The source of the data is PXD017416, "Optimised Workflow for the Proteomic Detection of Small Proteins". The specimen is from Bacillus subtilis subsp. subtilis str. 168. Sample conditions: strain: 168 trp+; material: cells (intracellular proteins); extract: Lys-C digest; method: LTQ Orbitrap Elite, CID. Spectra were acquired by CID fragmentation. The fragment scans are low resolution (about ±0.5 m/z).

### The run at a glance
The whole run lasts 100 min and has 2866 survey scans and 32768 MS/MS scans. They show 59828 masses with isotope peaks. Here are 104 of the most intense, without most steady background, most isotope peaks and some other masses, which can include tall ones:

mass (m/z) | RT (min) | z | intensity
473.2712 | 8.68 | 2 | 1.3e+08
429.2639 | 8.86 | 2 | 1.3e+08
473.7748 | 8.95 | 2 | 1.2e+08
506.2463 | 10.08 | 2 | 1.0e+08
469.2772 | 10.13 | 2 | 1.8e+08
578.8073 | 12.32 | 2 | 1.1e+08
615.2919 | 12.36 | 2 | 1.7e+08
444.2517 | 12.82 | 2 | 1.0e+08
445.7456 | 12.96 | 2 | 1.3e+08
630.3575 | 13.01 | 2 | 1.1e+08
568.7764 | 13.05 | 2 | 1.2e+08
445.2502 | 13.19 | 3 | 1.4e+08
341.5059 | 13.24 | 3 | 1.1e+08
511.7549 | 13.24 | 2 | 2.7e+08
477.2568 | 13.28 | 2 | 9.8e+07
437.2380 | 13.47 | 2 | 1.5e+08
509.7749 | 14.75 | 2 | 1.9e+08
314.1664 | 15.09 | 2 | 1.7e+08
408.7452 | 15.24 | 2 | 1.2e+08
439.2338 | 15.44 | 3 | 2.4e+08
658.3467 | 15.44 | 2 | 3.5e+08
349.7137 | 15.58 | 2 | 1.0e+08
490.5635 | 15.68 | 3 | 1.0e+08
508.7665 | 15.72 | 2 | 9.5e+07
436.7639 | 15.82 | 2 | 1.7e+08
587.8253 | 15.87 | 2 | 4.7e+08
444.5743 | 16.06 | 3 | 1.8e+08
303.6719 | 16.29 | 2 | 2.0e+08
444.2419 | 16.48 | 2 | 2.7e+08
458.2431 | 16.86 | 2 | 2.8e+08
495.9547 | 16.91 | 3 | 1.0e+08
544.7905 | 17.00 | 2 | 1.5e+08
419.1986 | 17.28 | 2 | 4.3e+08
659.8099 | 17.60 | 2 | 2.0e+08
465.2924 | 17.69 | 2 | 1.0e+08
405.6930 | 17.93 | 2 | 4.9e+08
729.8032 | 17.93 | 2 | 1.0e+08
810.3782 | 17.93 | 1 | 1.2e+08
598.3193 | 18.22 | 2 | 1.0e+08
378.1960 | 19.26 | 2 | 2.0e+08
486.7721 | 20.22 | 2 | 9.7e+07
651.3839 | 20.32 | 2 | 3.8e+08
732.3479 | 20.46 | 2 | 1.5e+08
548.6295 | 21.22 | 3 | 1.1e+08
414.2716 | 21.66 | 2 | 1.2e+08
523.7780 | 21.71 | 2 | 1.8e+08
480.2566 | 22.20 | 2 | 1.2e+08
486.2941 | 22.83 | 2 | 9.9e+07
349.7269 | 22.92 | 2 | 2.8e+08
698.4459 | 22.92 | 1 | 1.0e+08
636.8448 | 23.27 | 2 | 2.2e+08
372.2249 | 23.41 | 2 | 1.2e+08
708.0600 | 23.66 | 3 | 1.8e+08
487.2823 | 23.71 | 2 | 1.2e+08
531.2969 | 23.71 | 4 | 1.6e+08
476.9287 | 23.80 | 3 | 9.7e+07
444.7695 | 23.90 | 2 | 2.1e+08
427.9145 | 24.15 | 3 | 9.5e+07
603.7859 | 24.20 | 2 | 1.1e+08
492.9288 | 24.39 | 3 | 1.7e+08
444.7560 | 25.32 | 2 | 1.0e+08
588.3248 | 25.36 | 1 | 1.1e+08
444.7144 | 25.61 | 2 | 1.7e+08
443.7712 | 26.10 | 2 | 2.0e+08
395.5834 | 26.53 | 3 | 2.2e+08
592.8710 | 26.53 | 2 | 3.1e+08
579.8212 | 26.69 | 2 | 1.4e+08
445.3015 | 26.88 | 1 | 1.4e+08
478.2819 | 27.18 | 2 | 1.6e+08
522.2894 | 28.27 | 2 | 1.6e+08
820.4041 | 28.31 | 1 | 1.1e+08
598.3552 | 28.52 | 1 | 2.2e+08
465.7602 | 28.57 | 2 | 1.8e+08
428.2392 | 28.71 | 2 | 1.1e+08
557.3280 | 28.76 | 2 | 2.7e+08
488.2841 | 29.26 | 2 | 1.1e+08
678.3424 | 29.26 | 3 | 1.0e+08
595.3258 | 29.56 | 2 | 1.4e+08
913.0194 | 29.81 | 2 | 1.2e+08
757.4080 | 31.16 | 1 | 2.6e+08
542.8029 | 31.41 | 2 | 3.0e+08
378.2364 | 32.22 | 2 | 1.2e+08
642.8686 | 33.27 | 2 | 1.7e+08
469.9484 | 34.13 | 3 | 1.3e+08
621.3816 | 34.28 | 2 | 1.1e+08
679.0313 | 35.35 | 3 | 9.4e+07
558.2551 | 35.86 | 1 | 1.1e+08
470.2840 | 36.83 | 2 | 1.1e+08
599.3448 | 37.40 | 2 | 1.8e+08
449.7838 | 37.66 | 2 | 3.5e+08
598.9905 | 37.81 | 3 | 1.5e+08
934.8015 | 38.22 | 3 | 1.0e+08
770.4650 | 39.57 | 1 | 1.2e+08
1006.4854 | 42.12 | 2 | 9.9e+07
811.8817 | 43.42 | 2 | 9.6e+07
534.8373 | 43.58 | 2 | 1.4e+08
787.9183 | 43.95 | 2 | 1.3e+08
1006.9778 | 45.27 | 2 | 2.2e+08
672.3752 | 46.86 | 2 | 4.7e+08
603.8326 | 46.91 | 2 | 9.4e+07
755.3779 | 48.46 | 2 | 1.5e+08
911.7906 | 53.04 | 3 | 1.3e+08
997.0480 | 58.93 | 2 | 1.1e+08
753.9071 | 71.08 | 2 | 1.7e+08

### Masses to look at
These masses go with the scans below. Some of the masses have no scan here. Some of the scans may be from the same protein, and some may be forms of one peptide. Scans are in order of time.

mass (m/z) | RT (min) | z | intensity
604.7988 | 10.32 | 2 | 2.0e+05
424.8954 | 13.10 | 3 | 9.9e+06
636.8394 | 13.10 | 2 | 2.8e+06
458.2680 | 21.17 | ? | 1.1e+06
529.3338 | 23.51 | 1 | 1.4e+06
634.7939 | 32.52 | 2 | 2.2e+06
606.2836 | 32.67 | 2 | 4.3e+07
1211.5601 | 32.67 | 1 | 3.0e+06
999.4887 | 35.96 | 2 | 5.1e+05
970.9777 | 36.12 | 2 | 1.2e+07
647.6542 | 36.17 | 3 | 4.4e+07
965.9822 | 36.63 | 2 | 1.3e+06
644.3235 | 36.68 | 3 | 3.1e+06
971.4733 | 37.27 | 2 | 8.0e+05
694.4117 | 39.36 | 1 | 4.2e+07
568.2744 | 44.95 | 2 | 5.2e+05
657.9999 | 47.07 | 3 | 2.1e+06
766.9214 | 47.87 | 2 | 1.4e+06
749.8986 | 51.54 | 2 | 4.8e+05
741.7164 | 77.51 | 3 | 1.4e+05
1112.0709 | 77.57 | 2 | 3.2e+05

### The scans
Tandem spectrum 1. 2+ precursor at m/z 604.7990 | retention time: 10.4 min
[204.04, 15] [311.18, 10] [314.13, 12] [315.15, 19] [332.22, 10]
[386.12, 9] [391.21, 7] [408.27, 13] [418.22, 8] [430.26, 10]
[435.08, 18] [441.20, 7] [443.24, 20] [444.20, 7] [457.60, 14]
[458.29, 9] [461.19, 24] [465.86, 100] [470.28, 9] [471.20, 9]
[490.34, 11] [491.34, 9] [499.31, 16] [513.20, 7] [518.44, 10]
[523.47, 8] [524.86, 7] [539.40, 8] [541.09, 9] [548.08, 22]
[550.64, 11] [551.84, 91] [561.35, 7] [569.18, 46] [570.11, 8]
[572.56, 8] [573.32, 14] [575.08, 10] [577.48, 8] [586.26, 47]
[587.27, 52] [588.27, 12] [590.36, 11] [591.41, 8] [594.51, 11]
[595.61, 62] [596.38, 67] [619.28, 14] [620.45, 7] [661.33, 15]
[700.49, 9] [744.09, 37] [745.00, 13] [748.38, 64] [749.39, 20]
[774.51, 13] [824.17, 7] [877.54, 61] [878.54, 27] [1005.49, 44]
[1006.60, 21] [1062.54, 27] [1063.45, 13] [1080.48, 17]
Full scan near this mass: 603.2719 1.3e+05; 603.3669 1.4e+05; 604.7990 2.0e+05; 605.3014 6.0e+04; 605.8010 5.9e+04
Proposed peptide: YDRIAEEQGK
How sure: near certain, 99%
Peak identities: y2+ 204.04, y3-H2O+ 314.13, y3-NH3+ 315.15, y3+ 332.22, b3-NH3+ 418.22, b3+ 435.08, y4-H2O+ 443.24, y4+ 461.19, y8++ 465.86, y9++ 523.47, b4+ 548.08, y5-NH3+ 573.32, y5+ 590.36, precursor-H2O++ 595.61, b5+ 619.28, b5+ M+1 620.45, y6+ 661.33, b6+ 748.38, b6+ M+1 749.39, y7+ 774.51, b7+ 877.54, b7+ M+1 878.54, b8+ 1005.49, b8+ M+1 1006.60, b9+ 1062.54, b9+ M+1 1063.45

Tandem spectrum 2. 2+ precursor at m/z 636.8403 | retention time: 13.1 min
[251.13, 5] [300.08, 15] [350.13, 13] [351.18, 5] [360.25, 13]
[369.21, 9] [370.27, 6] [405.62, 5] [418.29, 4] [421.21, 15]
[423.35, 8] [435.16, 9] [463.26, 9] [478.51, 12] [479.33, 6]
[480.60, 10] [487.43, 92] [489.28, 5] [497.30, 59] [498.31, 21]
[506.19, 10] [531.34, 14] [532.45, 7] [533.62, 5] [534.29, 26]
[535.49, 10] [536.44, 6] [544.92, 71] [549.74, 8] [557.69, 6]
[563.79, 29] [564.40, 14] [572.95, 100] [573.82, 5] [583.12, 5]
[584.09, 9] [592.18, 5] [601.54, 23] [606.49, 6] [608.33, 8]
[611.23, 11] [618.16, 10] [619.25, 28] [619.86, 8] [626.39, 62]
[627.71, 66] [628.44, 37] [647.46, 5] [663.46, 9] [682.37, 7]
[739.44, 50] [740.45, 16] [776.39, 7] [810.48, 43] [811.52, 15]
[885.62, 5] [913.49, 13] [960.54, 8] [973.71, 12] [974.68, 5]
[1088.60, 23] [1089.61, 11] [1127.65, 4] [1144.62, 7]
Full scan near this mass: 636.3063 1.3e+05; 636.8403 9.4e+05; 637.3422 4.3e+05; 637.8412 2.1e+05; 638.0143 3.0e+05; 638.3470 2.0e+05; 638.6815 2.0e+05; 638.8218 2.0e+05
Proposed peptide: AIDYAIEHGRK
How sure: near certain, 99%
Peak identities: b3+ 300.08, y3+ 360.25, a4+ 435.16, b4+ 463.26, y8++ 487.43, y4+ 497.30, y4+ M+1 498.31, b5+ 534.29, y9++ 544.92, b10++ 563.79, y10++ 601.54, y5-H2O+ 608.33, y5+ 626.39, precursor-H2O++ 627.71, b6+ 647.46, y6+ 739.44, y6+ M+1 740.45, b7+ 776.39, y7+ 810.48, y7+ M+1 811.52, b8+ 913.49, y9+ 1088.60, y9+ M+1 1089.61

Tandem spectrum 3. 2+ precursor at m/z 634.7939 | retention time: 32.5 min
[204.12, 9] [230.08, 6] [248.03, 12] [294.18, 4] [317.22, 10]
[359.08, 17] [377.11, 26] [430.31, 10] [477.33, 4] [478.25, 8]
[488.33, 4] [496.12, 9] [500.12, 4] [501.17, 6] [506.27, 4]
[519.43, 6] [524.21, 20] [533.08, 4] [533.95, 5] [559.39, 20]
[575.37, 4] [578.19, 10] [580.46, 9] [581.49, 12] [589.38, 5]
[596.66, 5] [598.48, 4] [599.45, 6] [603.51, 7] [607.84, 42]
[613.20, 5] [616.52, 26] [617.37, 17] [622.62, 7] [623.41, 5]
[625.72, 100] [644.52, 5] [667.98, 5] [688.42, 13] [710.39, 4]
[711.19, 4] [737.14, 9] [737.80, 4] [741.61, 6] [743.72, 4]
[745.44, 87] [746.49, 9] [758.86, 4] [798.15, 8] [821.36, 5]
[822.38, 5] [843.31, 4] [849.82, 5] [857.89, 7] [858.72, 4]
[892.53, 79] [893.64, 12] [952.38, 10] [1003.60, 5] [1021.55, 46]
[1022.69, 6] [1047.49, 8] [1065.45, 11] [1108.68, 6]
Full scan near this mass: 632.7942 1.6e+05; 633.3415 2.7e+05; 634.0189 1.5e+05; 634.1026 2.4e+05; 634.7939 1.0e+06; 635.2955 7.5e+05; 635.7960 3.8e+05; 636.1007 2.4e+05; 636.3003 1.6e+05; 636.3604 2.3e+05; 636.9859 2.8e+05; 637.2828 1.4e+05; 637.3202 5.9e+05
Proposed peptide: no confident match

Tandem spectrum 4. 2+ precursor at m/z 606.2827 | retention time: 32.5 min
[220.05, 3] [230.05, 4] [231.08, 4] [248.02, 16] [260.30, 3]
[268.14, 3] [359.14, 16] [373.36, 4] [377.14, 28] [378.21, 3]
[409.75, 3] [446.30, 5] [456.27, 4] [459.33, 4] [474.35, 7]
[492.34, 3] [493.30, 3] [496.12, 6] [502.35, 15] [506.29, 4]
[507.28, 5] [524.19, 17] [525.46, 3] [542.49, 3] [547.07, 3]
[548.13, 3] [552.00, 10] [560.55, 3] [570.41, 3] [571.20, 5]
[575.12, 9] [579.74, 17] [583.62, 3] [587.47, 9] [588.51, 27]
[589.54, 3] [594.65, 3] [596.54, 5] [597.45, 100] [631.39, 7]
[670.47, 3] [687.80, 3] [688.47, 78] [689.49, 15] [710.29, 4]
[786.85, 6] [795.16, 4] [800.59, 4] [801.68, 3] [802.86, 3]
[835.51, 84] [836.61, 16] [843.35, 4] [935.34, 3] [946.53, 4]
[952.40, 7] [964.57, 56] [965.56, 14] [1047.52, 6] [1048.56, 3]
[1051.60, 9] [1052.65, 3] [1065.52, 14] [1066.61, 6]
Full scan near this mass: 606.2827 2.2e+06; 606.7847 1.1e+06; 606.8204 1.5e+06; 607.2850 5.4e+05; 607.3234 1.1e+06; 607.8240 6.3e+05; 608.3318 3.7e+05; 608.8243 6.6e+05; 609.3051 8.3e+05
Proposed peptide: C[Carbamidomethyl]SEFGEELIK
How sure: near certain, 99%
Peak identities: a2+ 220.05, b2-H2O+ 230.05, b2+ 248.02, y2+ 260.30, b3-H2O+ 359.14, y3+ 373.36, b3+ 377.14, b3+ M+1 378.21, a4+ 496.12, y4+ 502.35, b4-H2O+ 506.29, b4+ 524.19, precursor-H2O++ 597.45, y5+ 631.39, y6-H2O+ 670.47, y6+ 688.47, y6+ M+1 689.49, b6+ 710.29, y7+ 835.51, y7+ M+1 836.61, y8-H2O+ 946.53, b8+ 952.40, y8+ 964.57, y8+ M+1 965.56, b9-H2O+ 1047.52, b9-H2O+ M+1 1048.56, y9+ 1051.60, y9+ M+1 1052.65, b9+ 1065.52, b9+ M+1 1066.61

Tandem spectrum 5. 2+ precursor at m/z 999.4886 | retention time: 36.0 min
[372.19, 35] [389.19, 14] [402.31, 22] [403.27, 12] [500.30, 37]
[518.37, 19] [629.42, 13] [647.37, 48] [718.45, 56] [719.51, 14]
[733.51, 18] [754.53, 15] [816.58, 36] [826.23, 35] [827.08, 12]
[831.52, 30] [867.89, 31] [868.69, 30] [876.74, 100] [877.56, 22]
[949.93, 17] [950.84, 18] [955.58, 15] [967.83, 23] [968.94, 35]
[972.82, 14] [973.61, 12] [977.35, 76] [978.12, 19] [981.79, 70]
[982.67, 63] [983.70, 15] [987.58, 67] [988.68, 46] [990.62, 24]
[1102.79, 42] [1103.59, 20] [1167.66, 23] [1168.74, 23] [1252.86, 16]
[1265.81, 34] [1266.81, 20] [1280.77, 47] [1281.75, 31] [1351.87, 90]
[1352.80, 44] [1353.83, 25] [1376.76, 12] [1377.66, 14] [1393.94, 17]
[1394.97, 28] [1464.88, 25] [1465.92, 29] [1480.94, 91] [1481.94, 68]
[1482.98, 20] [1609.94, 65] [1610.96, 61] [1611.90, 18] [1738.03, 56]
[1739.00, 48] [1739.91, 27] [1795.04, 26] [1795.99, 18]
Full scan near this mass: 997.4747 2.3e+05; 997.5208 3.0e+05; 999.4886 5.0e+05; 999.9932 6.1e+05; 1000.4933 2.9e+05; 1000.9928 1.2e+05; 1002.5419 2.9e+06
Proposed peptide: not identified

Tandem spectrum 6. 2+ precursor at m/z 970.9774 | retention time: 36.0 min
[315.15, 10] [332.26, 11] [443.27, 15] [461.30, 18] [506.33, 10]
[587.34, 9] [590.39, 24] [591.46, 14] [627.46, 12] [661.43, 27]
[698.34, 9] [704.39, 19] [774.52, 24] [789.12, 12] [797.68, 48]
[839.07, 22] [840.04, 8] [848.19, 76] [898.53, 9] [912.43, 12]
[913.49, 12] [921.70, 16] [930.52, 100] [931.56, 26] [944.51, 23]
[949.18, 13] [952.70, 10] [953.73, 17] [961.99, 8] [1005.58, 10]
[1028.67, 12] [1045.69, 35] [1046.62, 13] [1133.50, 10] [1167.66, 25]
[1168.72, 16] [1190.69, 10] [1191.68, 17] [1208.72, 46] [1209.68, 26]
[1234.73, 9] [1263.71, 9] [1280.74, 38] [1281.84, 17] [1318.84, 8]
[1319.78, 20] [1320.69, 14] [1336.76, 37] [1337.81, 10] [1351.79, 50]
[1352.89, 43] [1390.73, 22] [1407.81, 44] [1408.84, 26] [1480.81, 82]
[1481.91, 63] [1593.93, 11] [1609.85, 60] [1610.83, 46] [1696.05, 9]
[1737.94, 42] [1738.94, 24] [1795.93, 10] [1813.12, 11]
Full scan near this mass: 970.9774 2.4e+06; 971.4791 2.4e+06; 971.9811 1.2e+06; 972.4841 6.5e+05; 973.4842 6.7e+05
Relative to scan 1, this peptide measures about 732.36 Da heavier. Recurring here: that scan's y3+, y4+, y5+, y6+ and y7+. Shifted by that mass: that scan's b3+ to 1167.66 (b9+ here), b4+ to 1280.74 (b10+ here), b5+ to 1351.79 (b11+ here), b6+ to 1480.81 (b12+ here), b7+ to 1609.85 (b13+ here).
Proposed peptide: VFTWAQYDRIAEEQGK
How sure: near certain, 99%
Peak identities: y3+ 332.26, y4-H2O+ 443.27, y4+ 461.30, a4+ 506.33, b5-H2O+ 587.34, y5+ 590.39, y6+ 661.43, y12++ 704.39, y7+ 774.52, y13++ 797.68, y14++ 848.19, y15++ 921.70, y8+ 930.52, y8+ M+1 931.56, precursor-H2O++ 961.99, y9-NH3+ 1028.67, y9+ 1045.69, y9+ M+1 1046.62, b9+ 1167.66, b9+ M+1 1168.72, y10-H2O+ 1190.69, y10-NH3+ 1191.68, y10+ 1208.72, y10+ M+1 1209.68, b10-NH3+ 1263.71, b10+ 1280.74, b10+ M+1 1281.84, y11-H2O+ 1318.84, y11-NH3+ 1319.78, y11-NH3+ M+1 1320.69, y11+ 1336.76, y11+ M+1 1337.81, b11+ 1351.79, b11+ M+1 1352.89, y12-NH3+ 1390.73, y12+ 1407.81, y12+ M+1 1408.84, b12+ 1480.81, b12+ M+1 1481.91, y13+ 1593.93, b13+ 1609.85, b13+ M+1 1610.83, b14+ 1737.94, b14+ M+1 1738.94

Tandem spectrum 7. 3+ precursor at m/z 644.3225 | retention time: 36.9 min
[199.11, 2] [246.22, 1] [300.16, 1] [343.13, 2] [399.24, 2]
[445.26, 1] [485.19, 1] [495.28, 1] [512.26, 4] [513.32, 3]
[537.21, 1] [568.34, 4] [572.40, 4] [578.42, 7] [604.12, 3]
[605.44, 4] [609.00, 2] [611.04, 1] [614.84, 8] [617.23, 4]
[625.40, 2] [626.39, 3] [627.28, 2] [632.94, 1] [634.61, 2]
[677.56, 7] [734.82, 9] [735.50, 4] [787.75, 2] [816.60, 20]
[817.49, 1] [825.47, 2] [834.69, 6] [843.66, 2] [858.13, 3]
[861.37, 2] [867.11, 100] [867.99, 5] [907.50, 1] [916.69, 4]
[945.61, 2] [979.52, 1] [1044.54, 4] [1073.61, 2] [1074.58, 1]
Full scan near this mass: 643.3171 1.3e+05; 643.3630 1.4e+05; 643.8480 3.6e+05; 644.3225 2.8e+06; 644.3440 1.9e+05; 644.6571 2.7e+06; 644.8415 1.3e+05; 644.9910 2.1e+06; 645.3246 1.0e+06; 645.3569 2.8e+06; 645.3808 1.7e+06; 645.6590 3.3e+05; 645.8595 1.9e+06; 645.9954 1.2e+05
Proposed peptide: VVTYDFARLM[Oxidation]DGATEVK
How sure: near certain, 99%
Peak identities: y10++ 568.34, y12++ 677.56, y13++ 734.82, y14++ 816.60, y15-H2O++ 858.13, y15++ 867.11, y16++ 916.69, y9+ 979.52

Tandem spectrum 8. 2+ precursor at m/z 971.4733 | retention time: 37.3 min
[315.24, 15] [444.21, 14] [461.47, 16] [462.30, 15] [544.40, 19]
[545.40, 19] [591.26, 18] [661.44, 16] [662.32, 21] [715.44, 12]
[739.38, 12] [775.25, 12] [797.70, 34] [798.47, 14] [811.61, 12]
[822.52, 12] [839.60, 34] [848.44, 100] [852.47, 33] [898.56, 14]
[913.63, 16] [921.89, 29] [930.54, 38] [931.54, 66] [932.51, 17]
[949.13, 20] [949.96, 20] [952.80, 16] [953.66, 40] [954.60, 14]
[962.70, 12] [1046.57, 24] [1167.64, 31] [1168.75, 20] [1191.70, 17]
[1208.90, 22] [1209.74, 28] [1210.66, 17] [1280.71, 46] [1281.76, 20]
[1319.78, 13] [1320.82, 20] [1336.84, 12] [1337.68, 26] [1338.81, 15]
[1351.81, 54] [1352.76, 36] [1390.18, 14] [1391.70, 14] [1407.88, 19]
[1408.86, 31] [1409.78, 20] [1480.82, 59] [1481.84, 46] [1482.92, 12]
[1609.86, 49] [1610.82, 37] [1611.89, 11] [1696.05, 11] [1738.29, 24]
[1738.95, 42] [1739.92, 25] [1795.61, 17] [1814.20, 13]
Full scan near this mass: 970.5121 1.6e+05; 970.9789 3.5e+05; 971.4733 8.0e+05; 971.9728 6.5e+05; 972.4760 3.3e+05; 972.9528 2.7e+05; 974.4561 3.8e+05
Proposed peptide: VFTWAQYDRIAEEEGK
How sure: near certain, 99%
Peak identities: y3-H2O+ 315.24, y4-H2O+ 444.21, y4+ 462.30, y5+ 591.26, y6+ 662.32, b6-H2O+ 715.44, y14-H2O++ 839.60, y14++ 848.44, b15++ 898.56, y8+ 931.54, y8+ M+1 932.51, precursor-H2O++ 962.70, y9+ 1046.57, b9+ 1167.64, b9+ M+1 1168.75, y10-H2O+ 1191.70, y10+ 1209.74, y10+ M+1 1210.66, b10+ 1280.71, b10+ M+1 1281.76, y11-H2O+ 1319.78, y11+ 1337.68, y11+ M+1 1338.81, b11+ 1351.81, b11+ M+1 1352.76, y12-NH3+ 1391.70, y12+ 1408.86, y12+ M+1 1409.78, b12+ 1480.82, b12+ M+1 1481.84, b13+ 1609.86, b13+ M+1 1610.82, b14+ 1738.95, b14+ M+1 1739.92

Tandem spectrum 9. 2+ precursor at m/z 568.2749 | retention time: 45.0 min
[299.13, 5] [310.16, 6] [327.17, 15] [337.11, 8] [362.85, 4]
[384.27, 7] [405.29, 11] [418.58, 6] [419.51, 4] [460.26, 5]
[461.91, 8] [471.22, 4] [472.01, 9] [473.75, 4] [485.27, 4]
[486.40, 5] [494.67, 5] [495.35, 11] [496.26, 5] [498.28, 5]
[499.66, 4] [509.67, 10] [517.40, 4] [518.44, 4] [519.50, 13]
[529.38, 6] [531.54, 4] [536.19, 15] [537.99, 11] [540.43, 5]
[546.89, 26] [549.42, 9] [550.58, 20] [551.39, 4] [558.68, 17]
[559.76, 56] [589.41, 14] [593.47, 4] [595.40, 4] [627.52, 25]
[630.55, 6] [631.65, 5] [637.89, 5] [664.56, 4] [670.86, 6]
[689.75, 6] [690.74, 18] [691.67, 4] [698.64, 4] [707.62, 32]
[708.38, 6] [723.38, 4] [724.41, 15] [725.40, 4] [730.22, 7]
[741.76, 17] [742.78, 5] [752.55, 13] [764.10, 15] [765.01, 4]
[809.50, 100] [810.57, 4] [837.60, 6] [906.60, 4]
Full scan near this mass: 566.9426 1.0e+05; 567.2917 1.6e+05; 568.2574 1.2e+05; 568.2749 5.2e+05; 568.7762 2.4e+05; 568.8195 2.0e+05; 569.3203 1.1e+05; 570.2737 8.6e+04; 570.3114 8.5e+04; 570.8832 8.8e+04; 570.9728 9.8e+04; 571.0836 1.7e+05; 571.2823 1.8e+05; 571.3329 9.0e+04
Proposed peptide: [Delta:H(2)C(2)]-NWGYELAEK
How sure: very likely, 85%
Peak identities: a2+ 299.13, b2-NH3+ 310.16, b2+ 327.17, b3+ 384.27, y7++ 405.29, y4+ 460.26, b4-H2O+ 529.38, precursor-H2O++ 559.76, y5+ 589.41, y6+ 752.55, y7+ 809.50, y7+ M+1 810.57

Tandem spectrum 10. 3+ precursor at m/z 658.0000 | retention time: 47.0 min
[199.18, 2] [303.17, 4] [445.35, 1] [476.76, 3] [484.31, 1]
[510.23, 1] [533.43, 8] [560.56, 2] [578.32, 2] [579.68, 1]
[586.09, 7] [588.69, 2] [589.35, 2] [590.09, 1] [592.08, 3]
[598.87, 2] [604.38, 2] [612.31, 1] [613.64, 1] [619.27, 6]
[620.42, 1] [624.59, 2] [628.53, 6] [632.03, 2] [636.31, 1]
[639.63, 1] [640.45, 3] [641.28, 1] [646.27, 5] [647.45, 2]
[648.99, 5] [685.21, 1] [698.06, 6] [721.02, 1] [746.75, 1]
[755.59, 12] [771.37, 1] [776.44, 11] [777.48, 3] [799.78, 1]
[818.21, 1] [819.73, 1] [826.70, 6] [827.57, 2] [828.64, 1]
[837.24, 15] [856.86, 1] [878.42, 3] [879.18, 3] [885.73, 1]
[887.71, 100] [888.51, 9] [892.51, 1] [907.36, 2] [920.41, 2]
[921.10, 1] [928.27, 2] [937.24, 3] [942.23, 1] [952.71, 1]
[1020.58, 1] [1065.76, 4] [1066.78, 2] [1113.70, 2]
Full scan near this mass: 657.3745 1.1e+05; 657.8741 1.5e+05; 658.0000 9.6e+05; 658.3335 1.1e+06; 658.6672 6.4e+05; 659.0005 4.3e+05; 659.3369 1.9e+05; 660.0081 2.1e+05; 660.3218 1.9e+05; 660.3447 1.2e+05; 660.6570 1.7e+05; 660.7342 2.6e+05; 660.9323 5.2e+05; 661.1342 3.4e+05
Proposed peptide: VVTYDFARLMDGATE[Carbamidomethyl]VK
How sure: toss-up, 40%
Next best: VVTYDFARLMD[Carbamidomethyl]GATEVK (long shot, 25%); VVTYDFARLMDGATEVK[Carbamidomethyl] (long shot, 5%)
Peak identities under the best match: b8++ 476.76, b10++ 598.87, y11++ 624.59, y12++ 698.06, y13++ 755.59, y7+ 776.44, y7+ M+1 777.48, y14++ 837.24, y15++ 887.71, y8+ 907.36, y16++ 937.24, b9+ 1065.76, b9+ M+1 1066.78

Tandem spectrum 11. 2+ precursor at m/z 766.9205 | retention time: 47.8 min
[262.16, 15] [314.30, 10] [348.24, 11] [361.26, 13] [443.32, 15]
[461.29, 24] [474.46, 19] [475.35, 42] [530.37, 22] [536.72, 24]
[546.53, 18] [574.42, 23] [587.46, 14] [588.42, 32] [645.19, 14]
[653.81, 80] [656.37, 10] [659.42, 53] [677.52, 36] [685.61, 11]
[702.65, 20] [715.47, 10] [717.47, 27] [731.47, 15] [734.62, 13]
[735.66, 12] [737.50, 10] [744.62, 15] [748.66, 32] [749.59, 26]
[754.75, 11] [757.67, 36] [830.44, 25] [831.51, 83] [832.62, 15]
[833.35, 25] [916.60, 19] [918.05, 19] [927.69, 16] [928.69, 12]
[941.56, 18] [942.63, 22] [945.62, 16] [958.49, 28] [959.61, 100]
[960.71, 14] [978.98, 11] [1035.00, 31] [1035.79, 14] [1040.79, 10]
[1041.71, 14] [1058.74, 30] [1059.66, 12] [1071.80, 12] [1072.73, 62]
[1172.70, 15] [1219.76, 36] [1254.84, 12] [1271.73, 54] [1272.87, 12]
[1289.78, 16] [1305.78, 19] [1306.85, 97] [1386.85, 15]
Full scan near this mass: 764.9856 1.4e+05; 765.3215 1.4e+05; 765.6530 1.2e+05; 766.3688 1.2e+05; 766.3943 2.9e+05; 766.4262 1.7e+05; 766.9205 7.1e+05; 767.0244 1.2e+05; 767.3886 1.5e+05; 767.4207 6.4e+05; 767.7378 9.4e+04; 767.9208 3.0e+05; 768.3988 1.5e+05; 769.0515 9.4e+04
Proposed peptide: LISFLQNELNVN[Deamidated]K
How sure: near certain, 98%
Peak identities: y2+ 262.16, b3+ 314.30, y3+ 361.26, b4-H2O+ 443.32, b4+ 461.29, y4+ 475.35, a5+ 546.53, b5+ 574.42, y5+ 588.42, y11++ 653.81, b6+ 702.65, y6+ 717.47, precursor-H2O++ 757.67, y7+ 831.51, y7+ M+1 832.62, y8-H2O+ 941.56, b8+ 945.62, y8+ 959.61, y8+ M+1 960.71, b9-NH3+ 1041.71, b9+ 1058.74, b9+ M+1 1059.66, y9+ 1072.73, b10+ 1172.70, y10+ 1219.76, b11-NH3+ 1254.84, b11+ 1271.73, b11+ M+1 1272.87, y11+ 1306.85, b12+ 1386.85

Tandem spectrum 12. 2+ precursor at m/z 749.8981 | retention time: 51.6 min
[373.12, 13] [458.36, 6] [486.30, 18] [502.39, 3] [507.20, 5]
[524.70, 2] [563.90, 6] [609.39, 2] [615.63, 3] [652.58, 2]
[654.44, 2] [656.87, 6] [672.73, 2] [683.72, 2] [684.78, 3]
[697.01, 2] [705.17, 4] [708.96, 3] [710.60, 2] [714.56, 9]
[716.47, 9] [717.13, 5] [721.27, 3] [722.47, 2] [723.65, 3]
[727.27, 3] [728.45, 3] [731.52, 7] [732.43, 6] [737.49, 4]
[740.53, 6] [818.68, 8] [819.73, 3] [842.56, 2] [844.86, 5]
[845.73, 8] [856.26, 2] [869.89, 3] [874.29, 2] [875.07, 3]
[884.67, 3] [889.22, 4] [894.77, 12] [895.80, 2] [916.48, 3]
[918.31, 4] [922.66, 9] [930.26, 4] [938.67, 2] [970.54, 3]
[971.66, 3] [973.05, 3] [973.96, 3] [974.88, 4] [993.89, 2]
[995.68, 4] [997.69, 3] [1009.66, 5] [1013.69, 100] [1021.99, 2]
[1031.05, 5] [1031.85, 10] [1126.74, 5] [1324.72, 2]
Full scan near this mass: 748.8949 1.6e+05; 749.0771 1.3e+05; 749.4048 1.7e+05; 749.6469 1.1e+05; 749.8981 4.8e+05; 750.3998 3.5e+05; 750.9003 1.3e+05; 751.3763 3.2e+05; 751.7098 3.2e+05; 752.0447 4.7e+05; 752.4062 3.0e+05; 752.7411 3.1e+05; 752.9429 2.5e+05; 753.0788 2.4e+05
Proposed peptide: GEWLPAETLDVIR
How sure: near certain, 99%
Peak identities: b3+ 373.12, a4+ 458.36, b4+ 486.30, y4+ 502.39, y10++ 563.90, b6+ 654.44, y6+ 716.47, y8+ 916.48, y9-H2O+ 995.68, b9+ 997.69, y9+ 1013.69, y10+ 1126.74, b12+ 1324.72

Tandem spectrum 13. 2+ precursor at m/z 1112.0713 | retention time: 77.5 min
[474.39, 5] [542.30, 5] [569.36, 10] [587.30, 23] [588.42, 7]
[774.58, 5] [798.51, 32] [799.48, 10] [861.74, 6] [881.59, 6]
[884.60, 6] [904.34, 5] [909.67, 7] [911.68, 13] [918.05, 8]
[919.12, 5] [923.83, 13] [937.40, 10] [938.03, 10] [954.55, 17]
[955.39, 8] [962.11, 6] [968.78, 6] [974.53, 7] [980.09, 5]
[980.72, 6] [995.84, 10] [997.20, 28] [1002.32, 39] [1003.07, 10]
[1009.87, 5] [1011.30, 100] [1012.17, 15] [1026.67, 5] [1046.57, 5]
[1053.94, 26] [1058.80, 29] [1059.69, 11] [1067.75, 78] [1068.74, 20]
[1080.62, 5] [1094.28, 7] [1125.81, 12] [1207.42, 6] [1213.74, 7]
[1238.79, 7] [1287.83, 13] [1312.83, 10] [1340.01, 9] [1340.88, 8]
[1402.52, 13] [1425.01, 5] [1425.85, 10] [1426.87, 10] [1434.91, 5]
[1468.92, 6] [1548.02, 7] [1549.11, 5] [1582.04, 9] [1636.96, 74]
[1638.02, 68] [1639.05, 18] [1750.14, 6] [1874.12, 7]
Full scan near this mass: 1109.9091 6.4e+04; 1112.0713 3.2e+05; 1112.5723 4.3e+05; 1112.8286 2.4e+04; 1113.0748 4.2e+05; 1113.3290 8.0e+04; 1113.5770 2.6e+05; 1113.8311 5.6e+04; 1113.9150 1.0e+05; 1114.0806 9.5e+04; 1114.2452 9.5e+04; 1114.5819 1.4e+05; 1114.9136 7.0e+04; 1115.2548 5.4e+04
Proposed peptide: TGEWLPAETLDVIREYFIA
How sure: near certain, 99%
Peak identities: b4+ 474.39, b5-H2O+ 569.36, b5+ 587.30, b5+ M+1 588.42, y6+ 798.51, y6+ M+1 799.48, b8+ 884.60, y7+ 911.68, y16++ 968.78, b17-H2O++ 1002.32, b17++ 1011.30, b18++ 1067.75, b10-H2O+ 1080.62, y9+ 1125.81, b11+ 1213.74, y10+ 1238.79, b12+ 1312.83, y11+ 1340.01, y11+ M+1 1340.88, b13+ 1425.85, b13+ M+1 1426.87, y12+ 1468.92, b14+ 1582.04, y14+ 1636.96, y14+ M+1 1638.02, y15+ 1750.14, b16+ 1874.12

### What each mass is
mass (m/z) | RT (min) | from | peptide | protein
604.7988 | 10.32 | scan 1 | YDRIAEEQGK | icd
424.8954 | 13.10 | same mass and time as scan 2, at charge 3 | AIDYAIEHGRK | icd
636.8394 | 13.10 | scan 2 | AIDYAIEHGRK | icd
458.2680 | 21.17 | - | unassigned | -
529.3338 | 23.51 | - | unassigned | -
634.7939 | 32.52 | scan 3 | unassigned | -
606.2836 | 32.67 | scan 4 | C[Carbamidomethyl]SEFGEELIK | icd
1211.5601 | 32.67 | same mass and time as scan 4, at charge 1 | C[Carbamidomethyl]SEFGEELIK | icd
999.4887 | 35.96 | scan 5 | unassigned | -
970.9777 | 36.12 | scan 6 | VFTWAQYDRIAEEQGK | icd
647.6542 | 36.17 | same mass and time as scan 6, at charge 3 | VFTWAQYDRIAEEQGK | icd
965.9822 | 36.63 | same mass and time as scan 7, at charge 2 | VVTYDFARLM[Oxidation]DGATEVK | icd
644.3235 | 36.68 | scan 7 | VVTYDFARLM[Oxidation]DGATEVK | icd
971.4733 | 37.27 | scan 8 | VFTWAQYDRIAEEEGK | icd (or a close relative)
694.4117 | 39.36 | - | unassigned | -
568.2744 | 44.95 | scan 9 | [Delta:H(2)C(2)]-NWGYELAEK | icd
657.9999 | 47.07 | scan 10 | VVTYDFARLMDGATE[Carbamidomethyl]VK (only a guess) | icd, if the peptide is right
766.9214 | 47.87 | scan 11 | LISFLQNELNVN[Deamidated]K | icd
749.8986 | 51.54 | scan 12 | GEWLPAETLDVIR | icd
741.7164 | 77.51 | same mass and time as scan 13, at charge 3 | TGEWLPAETLDVIREYFIA | icd
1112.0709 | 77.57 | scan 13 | TGEWLPAETLDVIREYFIA | icd

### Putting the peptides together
- Scans 1, 2, 4, 6, 7, 8, 9, 11, 12 and 13: 10 peptides of Isocitrate dehydrogenase [NADP] (icd, P39126). These scans cover residues 71-89, 166-178, 204-214, 234-242, 248-263 and 394-420 of its 423 residues. 1 of the peptides could also come from a close relative. Scan 10 may belong here too.